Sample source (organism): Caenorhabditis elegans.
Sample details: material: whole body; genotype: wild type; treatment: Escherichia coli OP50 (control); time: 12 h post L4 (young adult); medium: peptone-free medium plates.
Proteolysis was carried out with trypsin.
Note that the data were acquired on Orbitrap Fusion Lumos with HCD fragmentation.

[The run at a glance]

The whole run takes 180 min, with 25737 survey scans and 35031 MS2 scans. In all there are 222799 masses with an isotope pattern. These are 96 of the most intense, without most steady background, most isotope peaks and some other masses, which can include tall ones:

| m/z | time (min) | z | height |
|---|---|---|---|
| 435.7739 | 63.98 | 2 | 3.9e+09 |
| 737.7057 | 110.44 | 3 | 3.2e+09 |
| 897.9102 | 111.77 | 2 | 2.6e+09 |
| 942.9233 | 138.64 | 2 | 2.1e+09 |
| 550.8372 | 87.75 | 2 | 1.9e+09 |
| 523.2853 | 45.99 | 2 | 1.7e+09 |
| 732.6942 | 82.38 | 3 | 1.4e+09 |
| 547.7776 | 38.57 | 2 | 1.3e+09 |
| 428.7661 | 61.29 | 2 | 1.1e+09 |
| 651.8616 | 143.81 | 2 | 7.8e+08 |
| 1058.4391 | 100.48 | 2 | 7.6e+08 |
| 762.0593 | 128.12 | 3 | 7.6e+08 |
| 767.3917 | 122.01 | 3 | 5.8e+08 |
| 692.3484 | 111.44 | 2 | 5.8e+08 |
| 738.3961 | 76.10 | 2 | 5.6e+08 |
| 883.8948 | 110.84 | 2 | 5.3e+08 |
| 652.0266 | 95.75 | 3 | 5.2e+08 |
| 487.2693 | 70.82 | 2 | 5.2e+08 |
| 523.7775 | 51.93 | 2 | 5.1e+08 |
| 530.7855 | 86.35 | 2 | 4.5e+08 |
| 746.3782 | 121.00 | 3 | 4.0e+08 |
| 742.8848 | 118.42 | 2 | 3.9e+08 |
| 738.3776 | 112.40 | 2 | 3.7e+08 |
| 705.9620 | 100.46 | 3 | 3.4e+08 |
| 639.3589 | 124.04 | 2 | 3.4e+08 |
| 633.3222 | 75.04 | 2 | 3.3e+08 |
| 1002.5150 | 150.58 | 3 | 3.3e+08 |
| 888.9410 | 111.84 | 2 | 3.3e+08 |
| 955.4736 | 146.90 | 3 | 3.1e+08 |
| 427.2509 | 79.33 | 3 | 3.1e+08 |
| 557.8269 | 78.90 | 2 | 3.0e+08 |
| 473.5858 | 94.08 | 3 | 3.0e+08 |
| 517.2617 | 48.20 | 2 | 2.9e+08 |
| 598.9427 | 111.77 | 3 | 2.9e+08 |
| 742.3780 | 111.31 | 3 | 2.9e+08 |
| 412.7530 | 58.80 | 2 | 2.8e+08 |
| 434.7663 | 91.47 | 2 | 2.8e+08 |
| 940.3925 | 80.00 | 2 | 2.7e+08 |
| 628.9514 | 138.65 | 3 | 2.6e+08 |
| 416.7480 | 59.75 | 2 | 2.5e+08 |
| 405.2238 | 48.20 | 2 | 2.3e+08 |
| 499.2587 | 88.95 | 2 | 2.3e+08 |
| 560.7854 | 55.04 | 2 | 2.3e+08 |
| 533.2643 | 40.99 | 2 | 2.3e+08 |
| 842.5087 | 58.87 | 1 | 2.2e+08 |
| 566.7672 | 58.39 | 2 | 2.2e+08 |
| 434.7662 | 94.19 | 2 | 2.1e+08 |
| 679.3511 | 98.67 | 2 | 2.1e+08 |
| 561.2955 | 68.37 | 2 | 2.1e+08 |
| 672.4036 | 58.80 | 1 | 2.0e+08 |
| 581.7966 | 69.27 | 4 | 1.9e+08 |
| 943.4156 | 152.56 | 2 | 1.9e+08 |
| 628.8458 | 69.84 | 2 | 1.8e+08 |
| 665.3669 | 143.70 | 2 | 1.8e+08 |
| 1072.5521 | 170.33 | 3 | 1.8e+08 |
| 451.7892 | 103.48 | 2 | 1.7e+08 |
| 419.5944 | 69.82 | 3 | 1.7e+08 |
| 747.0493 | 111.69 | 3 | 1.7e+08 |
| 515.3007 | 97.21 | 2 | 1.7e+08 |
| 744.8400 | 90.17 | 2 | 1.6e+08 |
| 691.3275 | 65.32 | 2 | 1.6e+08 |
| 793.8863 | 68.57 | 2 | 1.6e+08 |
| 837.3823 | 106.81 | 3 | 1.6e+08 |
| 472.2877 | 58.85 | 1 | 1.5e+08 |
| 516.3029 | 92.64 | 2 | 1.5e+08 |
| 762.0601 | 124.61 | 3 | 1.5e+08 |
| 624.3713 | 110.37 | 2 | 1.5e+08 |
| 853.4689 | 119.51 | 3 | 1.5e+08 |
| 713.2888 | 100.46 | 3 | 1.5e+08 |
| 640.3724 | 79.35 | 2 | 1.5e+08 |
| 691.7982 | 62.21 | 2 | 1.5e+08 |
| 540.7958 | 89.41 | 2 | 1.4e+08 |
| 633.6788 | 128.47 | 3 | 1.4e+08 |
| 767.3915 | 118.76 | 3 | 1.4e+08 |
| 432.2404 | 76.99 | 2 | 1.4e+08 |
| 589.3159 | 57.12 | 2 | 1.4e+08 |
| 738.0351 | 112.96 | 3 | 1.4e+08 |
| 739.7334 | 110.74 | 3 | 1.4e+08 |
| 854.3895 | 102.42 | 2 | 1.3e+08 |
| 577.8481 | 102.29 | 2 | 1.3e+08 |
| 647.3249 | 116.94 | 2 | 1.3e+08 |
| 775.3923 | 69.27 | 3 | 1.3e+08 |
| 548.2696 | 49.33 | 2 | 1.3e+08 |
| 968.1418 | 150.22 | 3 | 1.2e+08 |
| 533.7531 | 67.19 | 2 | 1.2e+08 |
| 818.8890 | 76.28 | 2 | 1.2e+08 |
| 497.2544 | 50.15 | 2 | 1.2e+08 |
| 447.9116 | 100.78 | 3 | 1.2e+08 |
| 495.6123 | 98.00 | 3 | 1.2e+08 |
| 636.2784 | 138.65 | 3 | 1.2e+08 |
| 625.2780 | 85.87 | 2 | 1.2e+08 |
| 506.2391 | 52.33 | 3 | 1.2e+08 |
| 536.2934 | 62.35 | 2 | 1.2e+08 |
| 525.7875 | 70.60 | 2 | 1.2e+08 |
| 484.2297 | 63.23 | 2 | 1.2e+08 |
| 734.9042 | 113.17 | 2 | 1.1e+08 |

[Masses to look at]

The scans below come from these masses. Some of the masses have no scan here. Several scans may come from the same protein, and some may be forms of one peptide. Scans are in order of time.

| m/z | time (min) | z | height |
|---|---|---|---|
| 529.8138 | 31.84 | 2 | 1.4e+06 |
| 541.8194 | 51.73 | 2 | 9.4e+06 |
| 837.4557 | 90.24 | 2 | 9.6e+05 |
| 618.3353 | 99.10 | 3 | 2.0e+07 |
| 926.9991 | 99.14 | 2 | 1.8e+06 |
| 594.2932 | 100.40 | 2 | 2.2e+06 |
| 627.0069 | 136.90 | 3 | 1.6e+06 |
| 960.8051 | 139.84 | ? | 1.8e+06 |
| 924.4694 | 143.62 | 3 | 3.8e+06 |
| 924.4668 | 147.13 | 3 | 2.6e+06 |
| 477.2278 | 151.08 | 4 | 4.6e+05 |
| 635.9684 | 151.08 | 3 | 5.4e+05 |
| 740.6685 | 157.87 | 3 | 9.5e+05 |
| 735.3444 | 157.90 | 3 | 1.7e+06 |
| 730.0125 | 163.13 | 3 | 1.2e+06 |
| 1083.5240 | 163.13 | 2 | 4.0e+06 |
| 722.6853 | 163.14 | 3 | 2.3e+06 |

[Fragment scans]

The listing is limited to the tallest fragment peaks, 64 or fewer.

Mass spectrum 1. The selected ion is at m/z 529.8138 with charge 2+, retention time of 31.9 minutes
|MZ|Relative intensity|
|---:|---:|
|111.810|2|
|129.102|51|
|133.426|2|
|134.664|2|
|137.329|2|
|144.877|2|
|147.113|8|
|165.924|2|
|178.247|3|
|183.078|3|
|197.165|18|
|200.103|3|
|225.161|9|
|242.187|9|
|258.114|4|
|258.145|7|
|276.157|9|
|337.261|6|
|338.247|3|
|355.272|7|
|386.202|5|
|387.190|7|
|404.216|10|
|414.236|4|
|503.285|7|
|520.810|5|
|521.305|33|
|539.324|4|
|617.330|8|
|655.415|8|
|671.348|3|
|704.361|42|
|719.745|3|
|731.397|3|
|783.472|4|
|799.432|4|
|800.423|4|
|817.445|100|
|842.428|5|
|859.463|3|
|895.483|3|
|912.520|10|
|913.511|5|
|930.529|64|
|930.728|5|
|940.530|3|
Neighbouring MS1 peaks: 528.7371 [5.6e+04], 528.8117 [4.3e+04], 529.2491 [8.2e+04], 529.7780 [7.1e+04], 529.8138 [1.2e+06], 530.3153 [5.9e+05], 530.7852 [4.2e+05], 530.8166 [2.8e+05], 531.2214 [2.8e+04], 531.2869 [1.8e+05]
Plausible peptides: {"KLLSNVQEK": "high, 99%"}
Ions assigned:
147.113: y1
276.157: y2
404.216: y3
503.285: y4
617.330: y5
704.361: y6
817.445: y7
930.529: y8
242.187: b2
355.272: b3
655.415: b6
783.472: b7
912.520: b8
129.102: y1-H2O
258.145: y2-H2O
386.202: y3-H2O
387.190: y3-NH3
799.432: y7-H2O
800.423: y7-NH3
913.511: y8-NH3
225.161: b2-NH3
337.261: b3-H2O
338.247: b3-NH3
539.324: b5-NH3
520.810: prec-H2O++
521.305: prec-NH3++
414.236: int(LSNV)

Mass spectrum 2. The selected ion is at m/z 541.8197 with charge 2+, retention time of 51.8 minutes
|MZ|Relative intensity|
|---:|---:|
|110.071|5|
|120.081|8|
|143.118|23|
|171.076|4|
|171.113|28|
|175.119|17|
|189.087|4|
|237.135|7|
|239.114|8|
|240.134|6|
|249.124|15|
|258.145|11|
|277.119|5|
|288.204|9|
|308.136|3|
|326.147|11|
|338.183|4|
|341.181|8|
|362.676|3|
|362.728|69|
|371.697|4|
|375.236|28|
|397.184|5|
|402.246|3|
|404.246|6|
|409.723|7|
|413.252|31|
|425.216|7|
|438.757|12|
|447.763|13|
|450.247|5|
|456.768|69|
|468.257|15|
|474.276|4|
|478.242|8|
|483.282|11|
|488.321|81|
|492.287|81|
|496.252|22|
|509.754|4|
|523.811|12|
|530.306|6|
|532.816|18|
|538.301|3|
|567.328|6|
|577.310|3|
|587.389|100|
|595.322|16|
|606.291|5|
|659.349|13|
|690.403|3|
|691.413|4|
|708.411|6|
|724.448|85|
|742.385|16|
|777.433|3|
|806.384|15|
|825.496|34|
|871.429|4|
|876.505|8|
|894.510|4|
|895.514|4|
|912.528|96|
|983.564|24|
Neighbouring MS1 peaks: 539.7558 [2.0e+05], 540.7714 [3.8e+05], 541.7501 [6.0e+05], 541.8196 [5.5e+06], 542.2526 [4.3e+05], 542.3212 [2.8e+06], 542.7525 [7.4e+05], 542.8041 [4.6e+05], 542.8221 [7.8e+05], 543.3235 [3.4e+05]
Plausible peptides: {"VASTHVLSLR": "high, 99%"}
Ions assigned:
175.119: y1
288.204: y2
375.236: y3
488.321: y4
587.389: y5
724.448: y6
362.728: y6++
825.496: y7
413.252: y7++
912.528: y8
456.768: y8++
983.564: y9
492.287: y9++
171.113: b2
258.145: b3
496.252: b5
595.322: b6
708.411: b7
404.246: y7-H2O++
894.510: y8-H2O
447.763: y8-H2O++
483.282: y9-H2O++
240.134: b3-H2O
341.181: b4-H2O
478.242: b5-H2O
577.310: b6-H2O
777.433: b8-H2O
143.118: a2
468.257: a5
567.328: a6
532.816: prec-H2O++
171.076: int(ST-H2O)
189.087: int(ST)
237.135: int(HV)
239.114: int(TH)
308.136: int(STH-H2O)
326.147: int(STH)
338.183: int(THV)
397.184: int(ASTH)
425.216: int(STHV)
110.071: H immonium
895.514: y8-H2O iso1

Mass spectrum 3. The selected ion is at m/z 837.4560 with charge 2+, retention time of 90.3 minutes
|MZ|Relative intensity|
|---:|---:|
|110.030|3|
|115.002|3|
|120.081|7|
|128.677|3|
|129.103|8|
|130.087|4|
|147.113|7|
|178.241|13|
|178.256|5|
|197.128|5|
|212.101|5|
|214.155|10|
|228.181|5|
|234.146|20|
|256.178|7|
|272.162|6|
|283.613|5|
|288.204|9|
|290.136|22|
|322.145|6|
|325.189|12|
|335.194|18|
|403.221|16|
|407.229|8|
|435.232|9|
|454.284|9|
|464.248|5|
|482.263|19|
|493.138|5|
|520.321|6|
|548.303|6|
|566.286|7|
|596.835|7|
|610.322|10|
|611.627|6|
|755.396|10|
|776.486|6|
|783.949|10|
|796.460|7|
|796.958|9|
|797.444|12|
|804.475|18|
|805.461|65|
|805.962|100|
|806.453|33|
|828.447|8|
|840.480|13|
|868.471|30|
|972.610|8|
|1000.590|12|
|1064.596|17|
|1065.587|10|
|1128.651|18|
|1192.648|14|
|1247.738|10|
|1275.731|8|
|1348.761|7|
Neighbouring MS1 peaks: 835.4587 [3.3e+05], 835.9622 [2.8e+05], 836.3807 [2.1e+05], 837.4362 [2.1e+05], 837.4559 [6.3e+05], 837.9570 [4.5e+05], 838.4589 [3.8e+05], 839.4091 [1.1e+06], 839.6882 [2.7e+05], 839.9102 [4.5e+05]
Plausible peptides: {"RVPTPM(ox)GLPVQFTSK": "high, 99%"}
Ions assigned:
147.113: y1
234.146: y2
335.194: y3
482.263: y4
610.322: y5
806.453: y7
256.178: b2
454.284: b4
755.396: b7
868.471: b8
1064.596: b10
1192.648: b11
596.835: b11++
129.103: y1-H2O
130.087: y1-NH3
464.248: y4-H2O
804.475: b8-CH4SO
1128.651: b11-CH4SO
1275.731: b12-CH4SO
228.181: a2
840.480: a8
805.461: prec-CH4SO++
828.447: prec-H2O++
325.189: int(PVQ)
120.081: F immonium
805.962: prec-CH4SO++ iso1

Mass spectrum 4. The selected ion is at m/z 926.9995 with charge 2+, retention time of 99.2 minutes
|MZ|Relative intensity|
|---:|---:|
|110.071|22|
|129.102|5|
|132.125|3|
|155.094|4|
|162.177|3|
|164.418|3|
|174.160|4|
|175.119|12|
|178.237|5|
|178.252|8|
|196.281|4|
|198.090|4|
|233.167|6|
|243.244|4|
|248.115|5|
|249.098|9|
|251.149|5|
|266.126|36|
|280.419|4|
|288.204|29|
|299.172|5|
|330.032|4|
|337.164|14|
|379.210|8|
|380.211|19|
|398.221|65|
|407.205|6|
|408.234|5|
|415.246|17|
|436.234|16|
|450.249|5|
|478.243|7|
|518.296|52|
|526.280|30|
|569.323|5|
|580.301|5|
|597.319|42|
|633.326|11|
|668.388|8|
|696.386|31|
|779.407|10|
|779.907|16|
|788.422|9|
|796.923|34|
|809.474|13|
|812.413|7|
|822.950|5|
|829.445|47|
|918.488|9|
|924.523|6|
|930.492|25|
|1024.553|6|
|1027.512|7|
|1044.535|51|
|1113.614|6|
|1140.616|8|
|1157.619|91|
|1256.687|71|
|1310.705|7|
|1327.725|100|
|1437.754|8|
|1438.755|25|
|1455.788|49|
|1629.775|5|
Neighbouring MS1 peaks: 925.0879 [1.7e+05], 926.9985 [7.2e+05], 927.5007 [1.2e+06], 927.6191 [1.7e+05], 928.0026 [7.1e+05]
Plausible peptides: {"FLHQAVLNTPVDTEIR": "high, 99%"}
Ions assigned:
175.119: y1
288.204: y2
518.296: y4
633.326: y5
829.445: y7
930.492: y8
1044.535: y9
1157.619: y10
1256.687: y11
1327.725: y12
1455.788: y13
796.923: y14++
398.221: b3
526.280: b4
597.319: b5
696.386: b6
809.474: b7
1024.553: b9
812.413: y7-NH3
1027.512: y9-NH3
1310.705: y12-NH3
1438.755: y13-NH3
380.211: b3-H2O
233.167: a2
569.323: a5
668.388: a6
918.488: prec-NH3++
251.149: int(LH)
266.126: int(HQ)
299.172: int(QAV)
337.164: int(HQA)
379.210: int(LHQ)
436.234: int(HQAV)
450.249: int(LHQA)
110.071: H immonium

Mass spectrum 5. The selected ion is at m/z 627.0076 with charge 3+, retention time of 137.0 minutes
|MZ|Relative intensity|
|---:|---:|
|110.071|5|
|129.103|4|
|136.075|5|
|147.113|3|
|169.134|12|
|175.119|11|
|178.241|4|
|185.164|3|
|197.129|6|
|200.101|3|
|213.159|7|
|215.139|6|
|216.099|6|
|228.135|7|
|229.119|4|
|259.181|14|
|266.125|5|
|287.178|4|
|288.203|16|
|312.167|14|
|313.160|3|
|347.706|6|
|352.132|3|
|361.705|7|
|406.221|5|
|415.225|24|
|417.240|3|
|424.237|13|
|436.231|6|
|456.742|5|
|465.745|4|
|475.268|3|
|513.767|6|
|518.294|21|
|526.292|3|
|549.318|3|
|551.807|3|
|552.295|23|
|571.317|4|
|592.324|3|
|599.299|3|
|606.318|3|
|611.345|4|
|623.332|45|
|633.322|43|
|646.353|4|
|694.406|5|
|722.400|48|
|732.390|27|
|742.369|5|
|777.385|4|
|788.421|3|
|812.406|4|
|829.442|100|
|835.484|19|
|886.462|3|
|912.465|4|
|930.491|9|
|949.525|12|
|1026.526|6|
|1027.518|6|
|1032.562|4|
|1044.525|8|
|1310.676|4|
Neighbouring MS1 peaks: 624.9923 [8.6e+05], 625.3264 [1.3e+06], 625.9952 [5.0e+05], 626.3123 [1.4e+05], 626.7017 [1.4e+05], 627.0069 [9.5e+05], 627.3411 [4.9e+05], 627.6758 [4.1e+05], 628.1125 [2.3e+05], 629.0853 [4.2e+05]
Compared with scan 4, this peptide measures about 26.02 Da heavier. Shared peaks include that scan's y1, y2, y4, y5, y7, y8 and y9. Moved by the same mass: scan 4's b3 to 424.237, b4 to 552.295, b5 to 623.332, b6 to 722.400, b7 to 835.484.
Plausible peptides: {"(+26)-FLHQAVLNTPVDTEIR": "medium, 80%", "something else": "very low, 20%"}
Ions assigned:
175.119: y1
288.203: y2
518.294: y4
633.322: y5
732.390: y6
829.442: y7
415.225: y7++
930.491: y8
465.745: y8++
1044.525: y9
287.178: b2
424.237: b3
552.295: b4
623.332: b5
312.167: b5++
722.400: b6
361.705: b6++
835.484: b7
949.525: b8
475.268: b8++
456.742: y8-H2O++
1026.526: y9-H2O
1027.518: y9-NH3
513.767: y9-H2O++
406.221: b3-H2O
1032.562: b9-H2O
259.181: a2
694.406: a6
169.134: int(PV-CO)
185.164: int(VL-CO)
197.129: int(PV)
213.159: int(VL)
216.099: int(NT)
228.135: int(LN)
266.125: int(HQ)
436.231: int(HQAV)
110.071: H immonium

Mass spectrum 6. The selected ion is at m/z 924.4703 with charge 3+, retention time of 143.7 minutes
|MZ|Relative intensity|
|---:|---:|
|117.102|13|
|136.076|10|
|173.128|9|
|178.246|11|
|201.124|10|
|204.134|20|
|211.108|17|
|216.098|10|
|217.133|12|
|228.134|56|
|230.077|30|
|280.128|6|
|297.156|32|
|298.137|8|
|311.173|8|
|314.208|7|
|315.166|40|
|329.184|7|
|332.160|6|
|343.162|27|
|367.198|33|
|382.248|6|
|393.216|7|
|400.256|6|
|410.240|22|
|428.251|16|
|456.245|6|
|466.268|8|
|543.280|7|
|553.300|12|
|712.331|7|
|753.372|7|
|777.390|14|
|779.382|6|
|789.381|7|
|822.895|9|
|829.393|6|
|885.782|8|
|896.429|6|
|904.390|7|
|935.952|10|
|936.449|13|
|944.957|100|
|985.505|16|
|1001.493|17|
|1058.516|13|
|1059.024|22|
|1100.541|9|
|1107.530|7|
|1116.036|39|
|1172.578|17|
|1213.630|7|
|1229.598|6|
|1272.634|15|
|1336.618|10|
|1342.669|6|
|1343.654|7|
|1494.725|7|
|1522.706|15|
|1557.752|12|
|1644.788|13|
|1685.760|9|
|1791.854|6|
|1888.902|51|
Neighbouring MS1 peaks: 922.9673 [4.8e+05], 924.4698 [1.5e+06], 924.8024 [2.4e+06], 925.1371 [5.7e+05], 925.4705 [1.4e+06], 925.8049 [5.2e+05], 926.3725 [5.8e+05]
Plausible peptides: {"VQSLLN(deam)NIPFSSQEIDRFESVYGK": "medium, 70%", "VQSLLNN(deam)IPFSSQEIDRFESVYGK": "very low, 30%"}
Ions assigned under the best match:
204.134: y2
367.198: y3
466.268: y4
553.300: y5
985.505: y8
1100.541: y9
1213.630: y10
1342.669: y11
1557.752: y13
779.382: y13++
1644.788: y14
822.895: y14++
1791.854: y15
896.429: y15++
1888.902: y16
944.957: y16++
1001.493: y17++
1058.516: y18++
1116.036: y19++
1172.578: y20++
1272.634: y22++
228.134: b2
315.166: b3
428.251: b4
935.952: y16-H2O++
936.449: y16-NH3++
1107.530: y19-NH3++
211.108: b2-NH3
297.156: b3-H2O
298.137: b3-NH3
410.240: b4-H2O
753.372: b7-NH3
400.256: a4
173.128: int(SL-CO)
201.124: int(SL)
216.098: int(QS)
230.077: int(N(deam)N)
311.173: int(QSL-H2O)
314.208: int(SLL)
329.184: int(QSL)
332.160: int(PFS)
343.162: int(LN(deam)N)
456.245: int(LLN(deam)N)
136.076: Y immonium
1059.024: y18++ iso1

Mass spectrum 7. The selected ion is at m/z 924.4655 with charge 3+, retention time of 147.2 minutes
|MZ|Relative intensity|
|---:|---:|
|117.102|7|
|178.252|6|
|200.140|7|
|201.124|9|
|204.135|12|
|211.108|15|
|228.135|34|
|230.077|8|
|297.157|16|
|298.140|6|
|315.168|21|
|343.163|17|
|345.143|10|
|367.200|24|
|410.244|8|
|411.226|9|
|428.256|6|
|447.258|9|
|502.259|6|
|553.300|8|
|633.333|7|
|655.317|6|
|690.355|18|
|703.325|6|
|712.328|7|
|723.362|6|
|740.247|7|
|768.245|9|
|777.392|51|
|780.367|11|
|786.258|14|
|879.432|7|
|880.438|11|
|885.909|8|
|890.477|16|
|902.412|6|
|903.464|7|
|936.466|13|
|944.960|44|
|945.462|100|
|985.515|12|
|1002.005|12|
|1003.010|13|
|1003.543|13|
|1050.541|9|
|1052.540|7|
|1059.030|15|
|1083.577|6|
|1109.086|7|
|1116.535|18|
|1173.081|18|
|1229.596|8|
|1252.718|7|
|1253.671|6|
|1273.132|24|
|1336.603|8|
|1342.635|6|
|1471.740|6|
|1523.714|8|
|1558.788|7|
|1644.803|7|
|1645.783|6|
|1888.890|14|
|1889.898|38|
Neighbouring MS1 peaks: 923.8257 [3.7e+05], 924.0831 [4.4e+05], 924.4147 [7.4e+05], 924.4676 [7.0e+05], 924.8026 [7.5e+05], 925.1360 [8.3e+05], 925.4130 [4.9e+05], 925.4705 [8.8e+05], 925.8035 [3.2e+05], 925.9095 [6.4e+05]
Plausible peptides: {"VQSLLNNIPFSSQ(deam)EIDRFESVYGK": "medium, 65%", "VQSLLNN(deam)IPFSSQEIDRFESVYGK": "very low, 20%", "something else": "very low, 15%"}
Ions assigned under the best match:
204.135: y2
367.200: y3
553.300: y5
985.515: y8
1645.783: y14
1889.898: y16
945.462: y16++
1002.005: y17++
1059.030: y18++
228.135: b2
315.168: b3
428.256: b4
1558.788: b14
211.108: b2-NH3
297.157: b3-H2O
298.140: b3-NH3
410.244: b4-H2O
411.226: b4-NH3
200.140: a2
201.124: int(SL)

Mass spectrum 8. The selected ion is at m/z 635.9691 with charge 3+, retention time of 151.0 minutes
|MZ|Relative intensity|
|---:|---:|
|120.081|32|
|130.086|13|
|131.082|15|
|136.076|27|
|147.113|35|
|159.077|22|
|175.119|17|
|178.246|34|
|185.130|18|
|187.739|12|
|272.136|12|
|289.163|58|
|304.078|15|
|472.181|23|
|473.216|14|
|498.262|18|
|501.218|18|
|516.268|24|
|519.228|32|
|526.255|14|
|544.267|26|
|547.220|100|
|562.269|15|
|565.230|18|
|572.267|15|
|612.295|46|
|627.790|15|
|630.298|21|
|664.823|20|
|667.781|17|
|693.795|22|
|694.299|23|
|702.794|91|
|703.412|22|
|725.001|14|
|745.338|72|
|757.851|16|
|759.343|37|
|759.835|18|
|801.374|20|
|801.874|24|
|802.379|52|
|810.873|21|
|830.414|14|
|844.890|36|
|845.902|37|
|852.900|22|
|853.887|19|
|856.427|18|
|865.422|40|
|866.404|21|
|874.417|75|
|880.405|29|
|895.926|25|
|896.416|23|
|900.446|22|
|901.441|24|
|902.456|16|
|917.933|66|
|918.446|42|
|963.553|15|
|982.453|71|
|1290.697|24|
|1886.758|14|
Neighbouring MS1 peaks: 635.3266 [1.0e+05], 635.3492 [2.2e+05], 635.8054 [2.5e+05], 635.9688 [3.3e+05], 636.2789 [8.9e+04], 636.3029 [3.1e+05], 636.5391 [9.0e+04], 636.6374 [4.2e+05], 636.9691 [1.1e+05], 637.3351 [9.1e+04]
Plausible peptides: {"ASGSFQPTEFLSNLLEK plus a calcium ion in place of two protons (+37.947 Da), site not determined": "fairly high, 90%"}
Ions assigned:
147.113: y1
963.553: y8
664.823: y11++
802.379: y13++
845.902: y14++
874.417: y15++
917.933: y16++
612.295: y16+++
159.077: b2
130.086: y1-NH3
131.082: a2
630.298: prec-NH3+++
120.081: F immonium

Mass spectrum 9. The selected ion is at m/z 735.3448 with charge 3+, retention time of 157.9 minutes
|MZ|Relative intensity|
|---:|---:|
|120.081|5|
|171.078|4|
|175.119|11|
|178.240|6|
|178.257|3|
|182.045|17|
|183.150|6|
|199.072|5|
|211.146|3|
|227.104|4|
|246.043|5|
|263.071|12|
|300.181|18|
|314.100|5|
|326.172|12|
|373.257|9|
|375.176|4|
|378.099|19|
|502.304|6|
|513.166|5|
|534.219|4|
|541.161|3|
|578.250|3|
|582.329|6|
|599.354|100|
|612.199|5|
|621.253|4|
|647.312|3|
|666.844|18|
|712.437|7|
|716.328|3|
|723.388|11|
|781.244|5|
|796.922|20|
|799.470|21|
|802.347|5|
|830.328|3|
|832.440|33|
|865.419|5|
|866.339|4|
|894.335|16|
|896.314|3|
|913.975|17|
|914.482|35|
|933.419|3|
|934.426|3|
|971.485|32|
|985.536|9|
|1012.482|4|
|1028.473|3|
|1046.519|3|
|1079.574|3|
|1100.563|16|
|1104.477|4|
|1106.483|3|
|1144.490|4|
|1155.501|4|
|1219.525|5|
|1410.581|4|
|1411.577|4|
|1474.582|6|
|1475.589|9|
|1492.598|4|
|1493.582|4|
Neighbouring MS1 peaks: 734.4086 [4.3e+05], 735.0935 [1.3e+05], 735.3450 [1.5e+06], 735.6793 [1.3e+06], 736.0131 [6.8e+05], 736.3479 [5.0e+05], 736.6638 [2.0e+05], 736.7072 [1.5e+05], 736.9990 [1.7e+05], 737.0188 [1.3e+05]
Plausible peptides: unknown

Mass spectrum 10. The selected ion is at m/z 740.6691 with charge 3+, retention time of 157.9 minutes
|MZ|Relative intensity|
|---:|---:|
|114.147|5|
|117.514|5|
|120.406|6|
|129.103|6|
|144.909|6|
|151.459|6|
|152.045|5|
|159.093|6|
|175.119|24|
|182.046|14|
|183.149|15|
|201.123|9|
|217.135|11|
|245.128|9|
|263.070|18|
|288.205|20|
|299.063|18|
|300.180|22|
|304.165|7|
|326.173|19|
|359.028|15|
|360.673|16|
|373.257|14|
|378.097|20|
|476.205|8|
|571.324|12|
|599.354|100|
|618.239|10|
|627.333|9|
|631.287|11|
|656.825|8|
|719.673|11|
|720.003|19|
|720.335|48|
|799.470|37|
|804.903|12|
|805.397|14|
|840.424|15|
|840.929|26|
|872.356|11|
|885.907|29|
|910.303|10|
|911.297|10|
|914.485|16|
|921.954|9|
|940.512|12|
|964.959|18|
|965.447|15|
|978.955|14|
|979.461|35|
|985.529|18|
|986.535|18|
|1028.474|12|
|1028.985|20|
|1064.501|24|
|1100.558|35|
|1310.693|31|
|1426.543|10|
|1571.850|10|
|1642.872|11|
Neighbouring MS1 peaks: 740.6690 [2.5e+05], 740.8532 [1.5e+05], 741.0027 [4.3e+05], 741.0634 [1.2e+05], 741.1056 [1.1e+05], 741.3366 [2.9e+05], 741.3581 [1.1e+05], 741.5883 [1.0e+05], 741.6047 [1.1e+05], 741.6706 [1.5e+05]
Plausible peptides: not identified

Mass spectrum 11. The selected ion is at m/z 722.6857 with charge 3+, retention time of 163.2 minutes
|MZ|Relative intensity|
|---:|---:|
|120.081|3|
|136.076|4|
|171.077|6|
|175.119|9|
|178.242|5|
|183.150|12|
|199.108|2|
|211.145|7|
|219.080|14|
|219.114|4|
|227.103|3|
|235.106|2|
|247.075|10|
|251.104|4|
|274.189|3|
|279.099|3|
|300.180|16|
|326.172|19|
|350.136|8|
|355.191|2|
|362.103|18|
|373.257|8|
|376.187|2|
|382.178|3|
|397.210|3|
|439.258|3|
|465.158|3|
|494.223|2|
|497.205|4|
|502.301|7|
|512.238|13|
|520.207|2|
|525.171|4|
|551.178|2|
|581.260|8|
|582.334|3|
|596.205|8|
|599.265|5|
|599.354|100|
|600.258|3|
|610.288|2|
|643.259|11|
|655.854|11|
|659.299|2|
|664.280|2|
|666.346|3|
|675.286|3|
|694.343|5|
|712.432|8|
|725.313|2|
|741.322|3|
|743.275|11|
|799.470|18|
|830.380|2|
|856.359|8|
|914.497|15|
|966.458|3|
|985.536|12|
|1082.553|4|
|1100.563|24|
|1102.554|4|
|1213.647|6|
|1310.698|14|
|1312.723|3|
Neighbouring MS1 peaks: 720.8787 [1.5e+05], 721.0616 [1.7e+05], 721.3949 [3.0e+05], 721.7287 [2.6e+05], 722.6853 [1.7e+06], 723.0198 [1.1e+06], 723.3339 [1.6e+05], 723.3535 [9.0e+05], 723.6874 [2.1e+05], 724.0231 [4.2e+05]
Plausible peptides: {"DMDYAFLPIDADSIPEVVR": "high, 99%"}
Ions assigned:
175.119: y1
274.189: y2
373.257: y3
502.301: y4
599.354: y5
300.180: y5++
712.432: y6
799.470: y7
914.497: y8
985.536: y9
1100.563: y10
1213.647: y11
1310.698: y12
655.854: y12++
247.075: b2
362.103: b3
525.171: b4
596.205: b5
743.275: b6
856.359: b7
1082.553: y10-H2O
219.080: a2
183.150: int(LP-CO)
199.108: int(PE-CO)
211.145: int(LP)
219.114: int(AF)
227.103: int(PE)
251.104: int(DY-CO)
279.099: int(DY)
326.172: int(PID)
350.136: int(DYA)
382.178: int(YAF)
397.210: int(PIDA)
439.258: int(LPID)
497.205: int(DYAF)
512.238: int(PIDAD)
120.081: F immonium
136.076: Y immonium

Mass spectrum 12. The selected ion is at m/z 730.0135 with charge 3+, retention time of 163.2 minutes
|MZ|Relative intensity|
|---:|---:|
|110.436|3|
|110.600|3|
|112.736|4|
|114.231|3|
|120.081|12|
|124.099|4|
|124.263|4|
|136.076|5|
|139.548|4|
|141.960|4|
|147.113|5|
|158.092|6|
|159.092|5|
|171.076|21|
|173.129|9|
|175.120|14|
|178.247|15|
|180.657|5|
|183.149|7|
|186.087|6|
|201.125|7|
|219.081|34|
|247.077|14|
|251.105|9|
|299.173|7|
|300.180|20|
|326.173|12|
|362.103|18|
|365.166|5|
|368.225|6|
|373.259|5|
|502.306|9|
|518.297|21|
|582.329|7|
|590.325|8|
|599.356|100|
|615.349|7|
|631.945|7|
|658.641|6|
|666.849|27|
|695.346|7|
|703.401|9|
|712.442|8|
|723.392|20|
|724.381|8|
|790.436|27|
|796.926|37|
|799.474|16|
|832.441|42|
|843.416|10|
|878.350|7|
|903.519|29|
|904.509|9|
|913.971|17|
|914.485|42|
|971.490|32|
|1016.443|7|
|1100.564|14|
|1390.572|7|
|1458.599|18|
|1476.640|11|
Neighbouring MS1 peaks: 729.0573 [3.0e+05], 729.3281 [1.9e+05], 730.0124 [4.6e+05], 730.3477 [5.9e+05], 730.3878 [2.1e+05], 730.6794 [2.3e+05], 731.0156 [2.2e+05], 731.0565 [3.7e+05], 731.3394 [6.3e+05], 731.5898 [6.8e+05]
Against scan 11, the neutral mass is about 21.98 Da heavier. The peaks in common include scan 11's b3, y1, y3, y4, y5, y5++, y6 and y7. Shifted by that mass, divided by the ion's charge: scan 11's y12++ to 666.849.
Plausible peptides: {"DMDYAFLPIDADSIPEVVR, carrying a sodium ion in place of a proton (+21.982 Da) at an undetermined site": "fairly high, 90%"}
Ions assigned:
175.120: y1
373.259: y3
502.306: y4
599.356: y5
300.180: y5++
712.442: y6
799.474: y7
666.849: y12++
723.392: y13++
796.926: y14++
832.441: y15++
913.971: y16++
971.490: y17++
247.077: b2
362.103: b3
158.092: y1-NH3
582.329: y5-NH3
1458.599: b13-H2O
219.081: a2
173.129: int(SI-CO)
201.125: int(SI)
251.105: int(ID(na))
326.173: int(PEV)
120.081: F immonium
136.076: Y immonium

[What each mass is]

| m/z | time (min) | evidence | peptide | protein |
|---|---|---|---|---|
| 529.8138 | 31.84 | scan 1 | KLLSNVQEK | vit-6 |
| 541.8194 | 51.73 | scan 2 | VASTHVLSLR | vit-6 |
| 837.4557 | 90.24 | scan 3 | RVPTPM(ox)GLPVQFTSK | vit-6 |
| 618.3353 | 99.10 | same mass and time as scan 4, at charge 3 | FLHQAVLNTPVDTEIR | vit-6 |
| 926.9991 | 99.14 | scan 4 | FLHQAVLNTPVDTEIR | vit-6 |
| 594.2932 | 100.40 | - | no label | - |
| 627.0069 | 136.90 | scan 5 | (+26)-FLHQAVLNTPVDTEIR (uncertain) | vit-6, if the peptide is right |
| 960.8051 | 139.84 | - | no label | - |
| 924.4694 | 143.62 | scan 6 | VQSLLN(deam)NIPFSSQEIDRFESVYGK (site uncertain) | vit-6 |
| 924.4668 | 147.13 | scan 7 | VQSLLNNIPFSSQ(deam)EIDRFESVYGK (site uncertain) | vit-6 |
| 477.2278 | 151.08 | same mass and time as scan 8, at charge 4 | ASGSFQPTEFLSNLLEK + a calcium ion in place of two protons (+37.947 Da) (site open) | vit-6 |
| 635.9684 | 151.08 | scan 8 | ASGSFQPTEFLSNLLEK with a calcium ion in place of two protons (+37.947 Da) (unlocalised) | vit-6 |
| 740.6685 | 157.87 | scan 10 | no label | - |
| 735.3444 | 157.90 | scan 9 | no label | - |
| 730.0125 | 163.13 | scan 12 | DMDYAFLPIDADSIPEVVR with a sodium ion in place of a proton (+21.982 Da); the site is not settled | vit-6 |
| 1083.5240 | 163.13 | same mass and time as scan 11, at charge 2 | DMDYAFLPIDADSIPEVVR | vit-6 |
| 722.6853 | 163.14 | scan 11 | DMDYAFLPIDADSIPEVVR | vit-6 |

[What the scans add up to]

- Scans 1, 2, 3, 4, 6, 7, 8, 11 and 12: 7 peptides of Vitellogenin-6 (vit-6, P18948). These scans cover residues 663-686, 748-756, 768-784, 807-825, 862-876, 912-921 and 933-948 of its 1651 residues. Scan 5 may belong here too.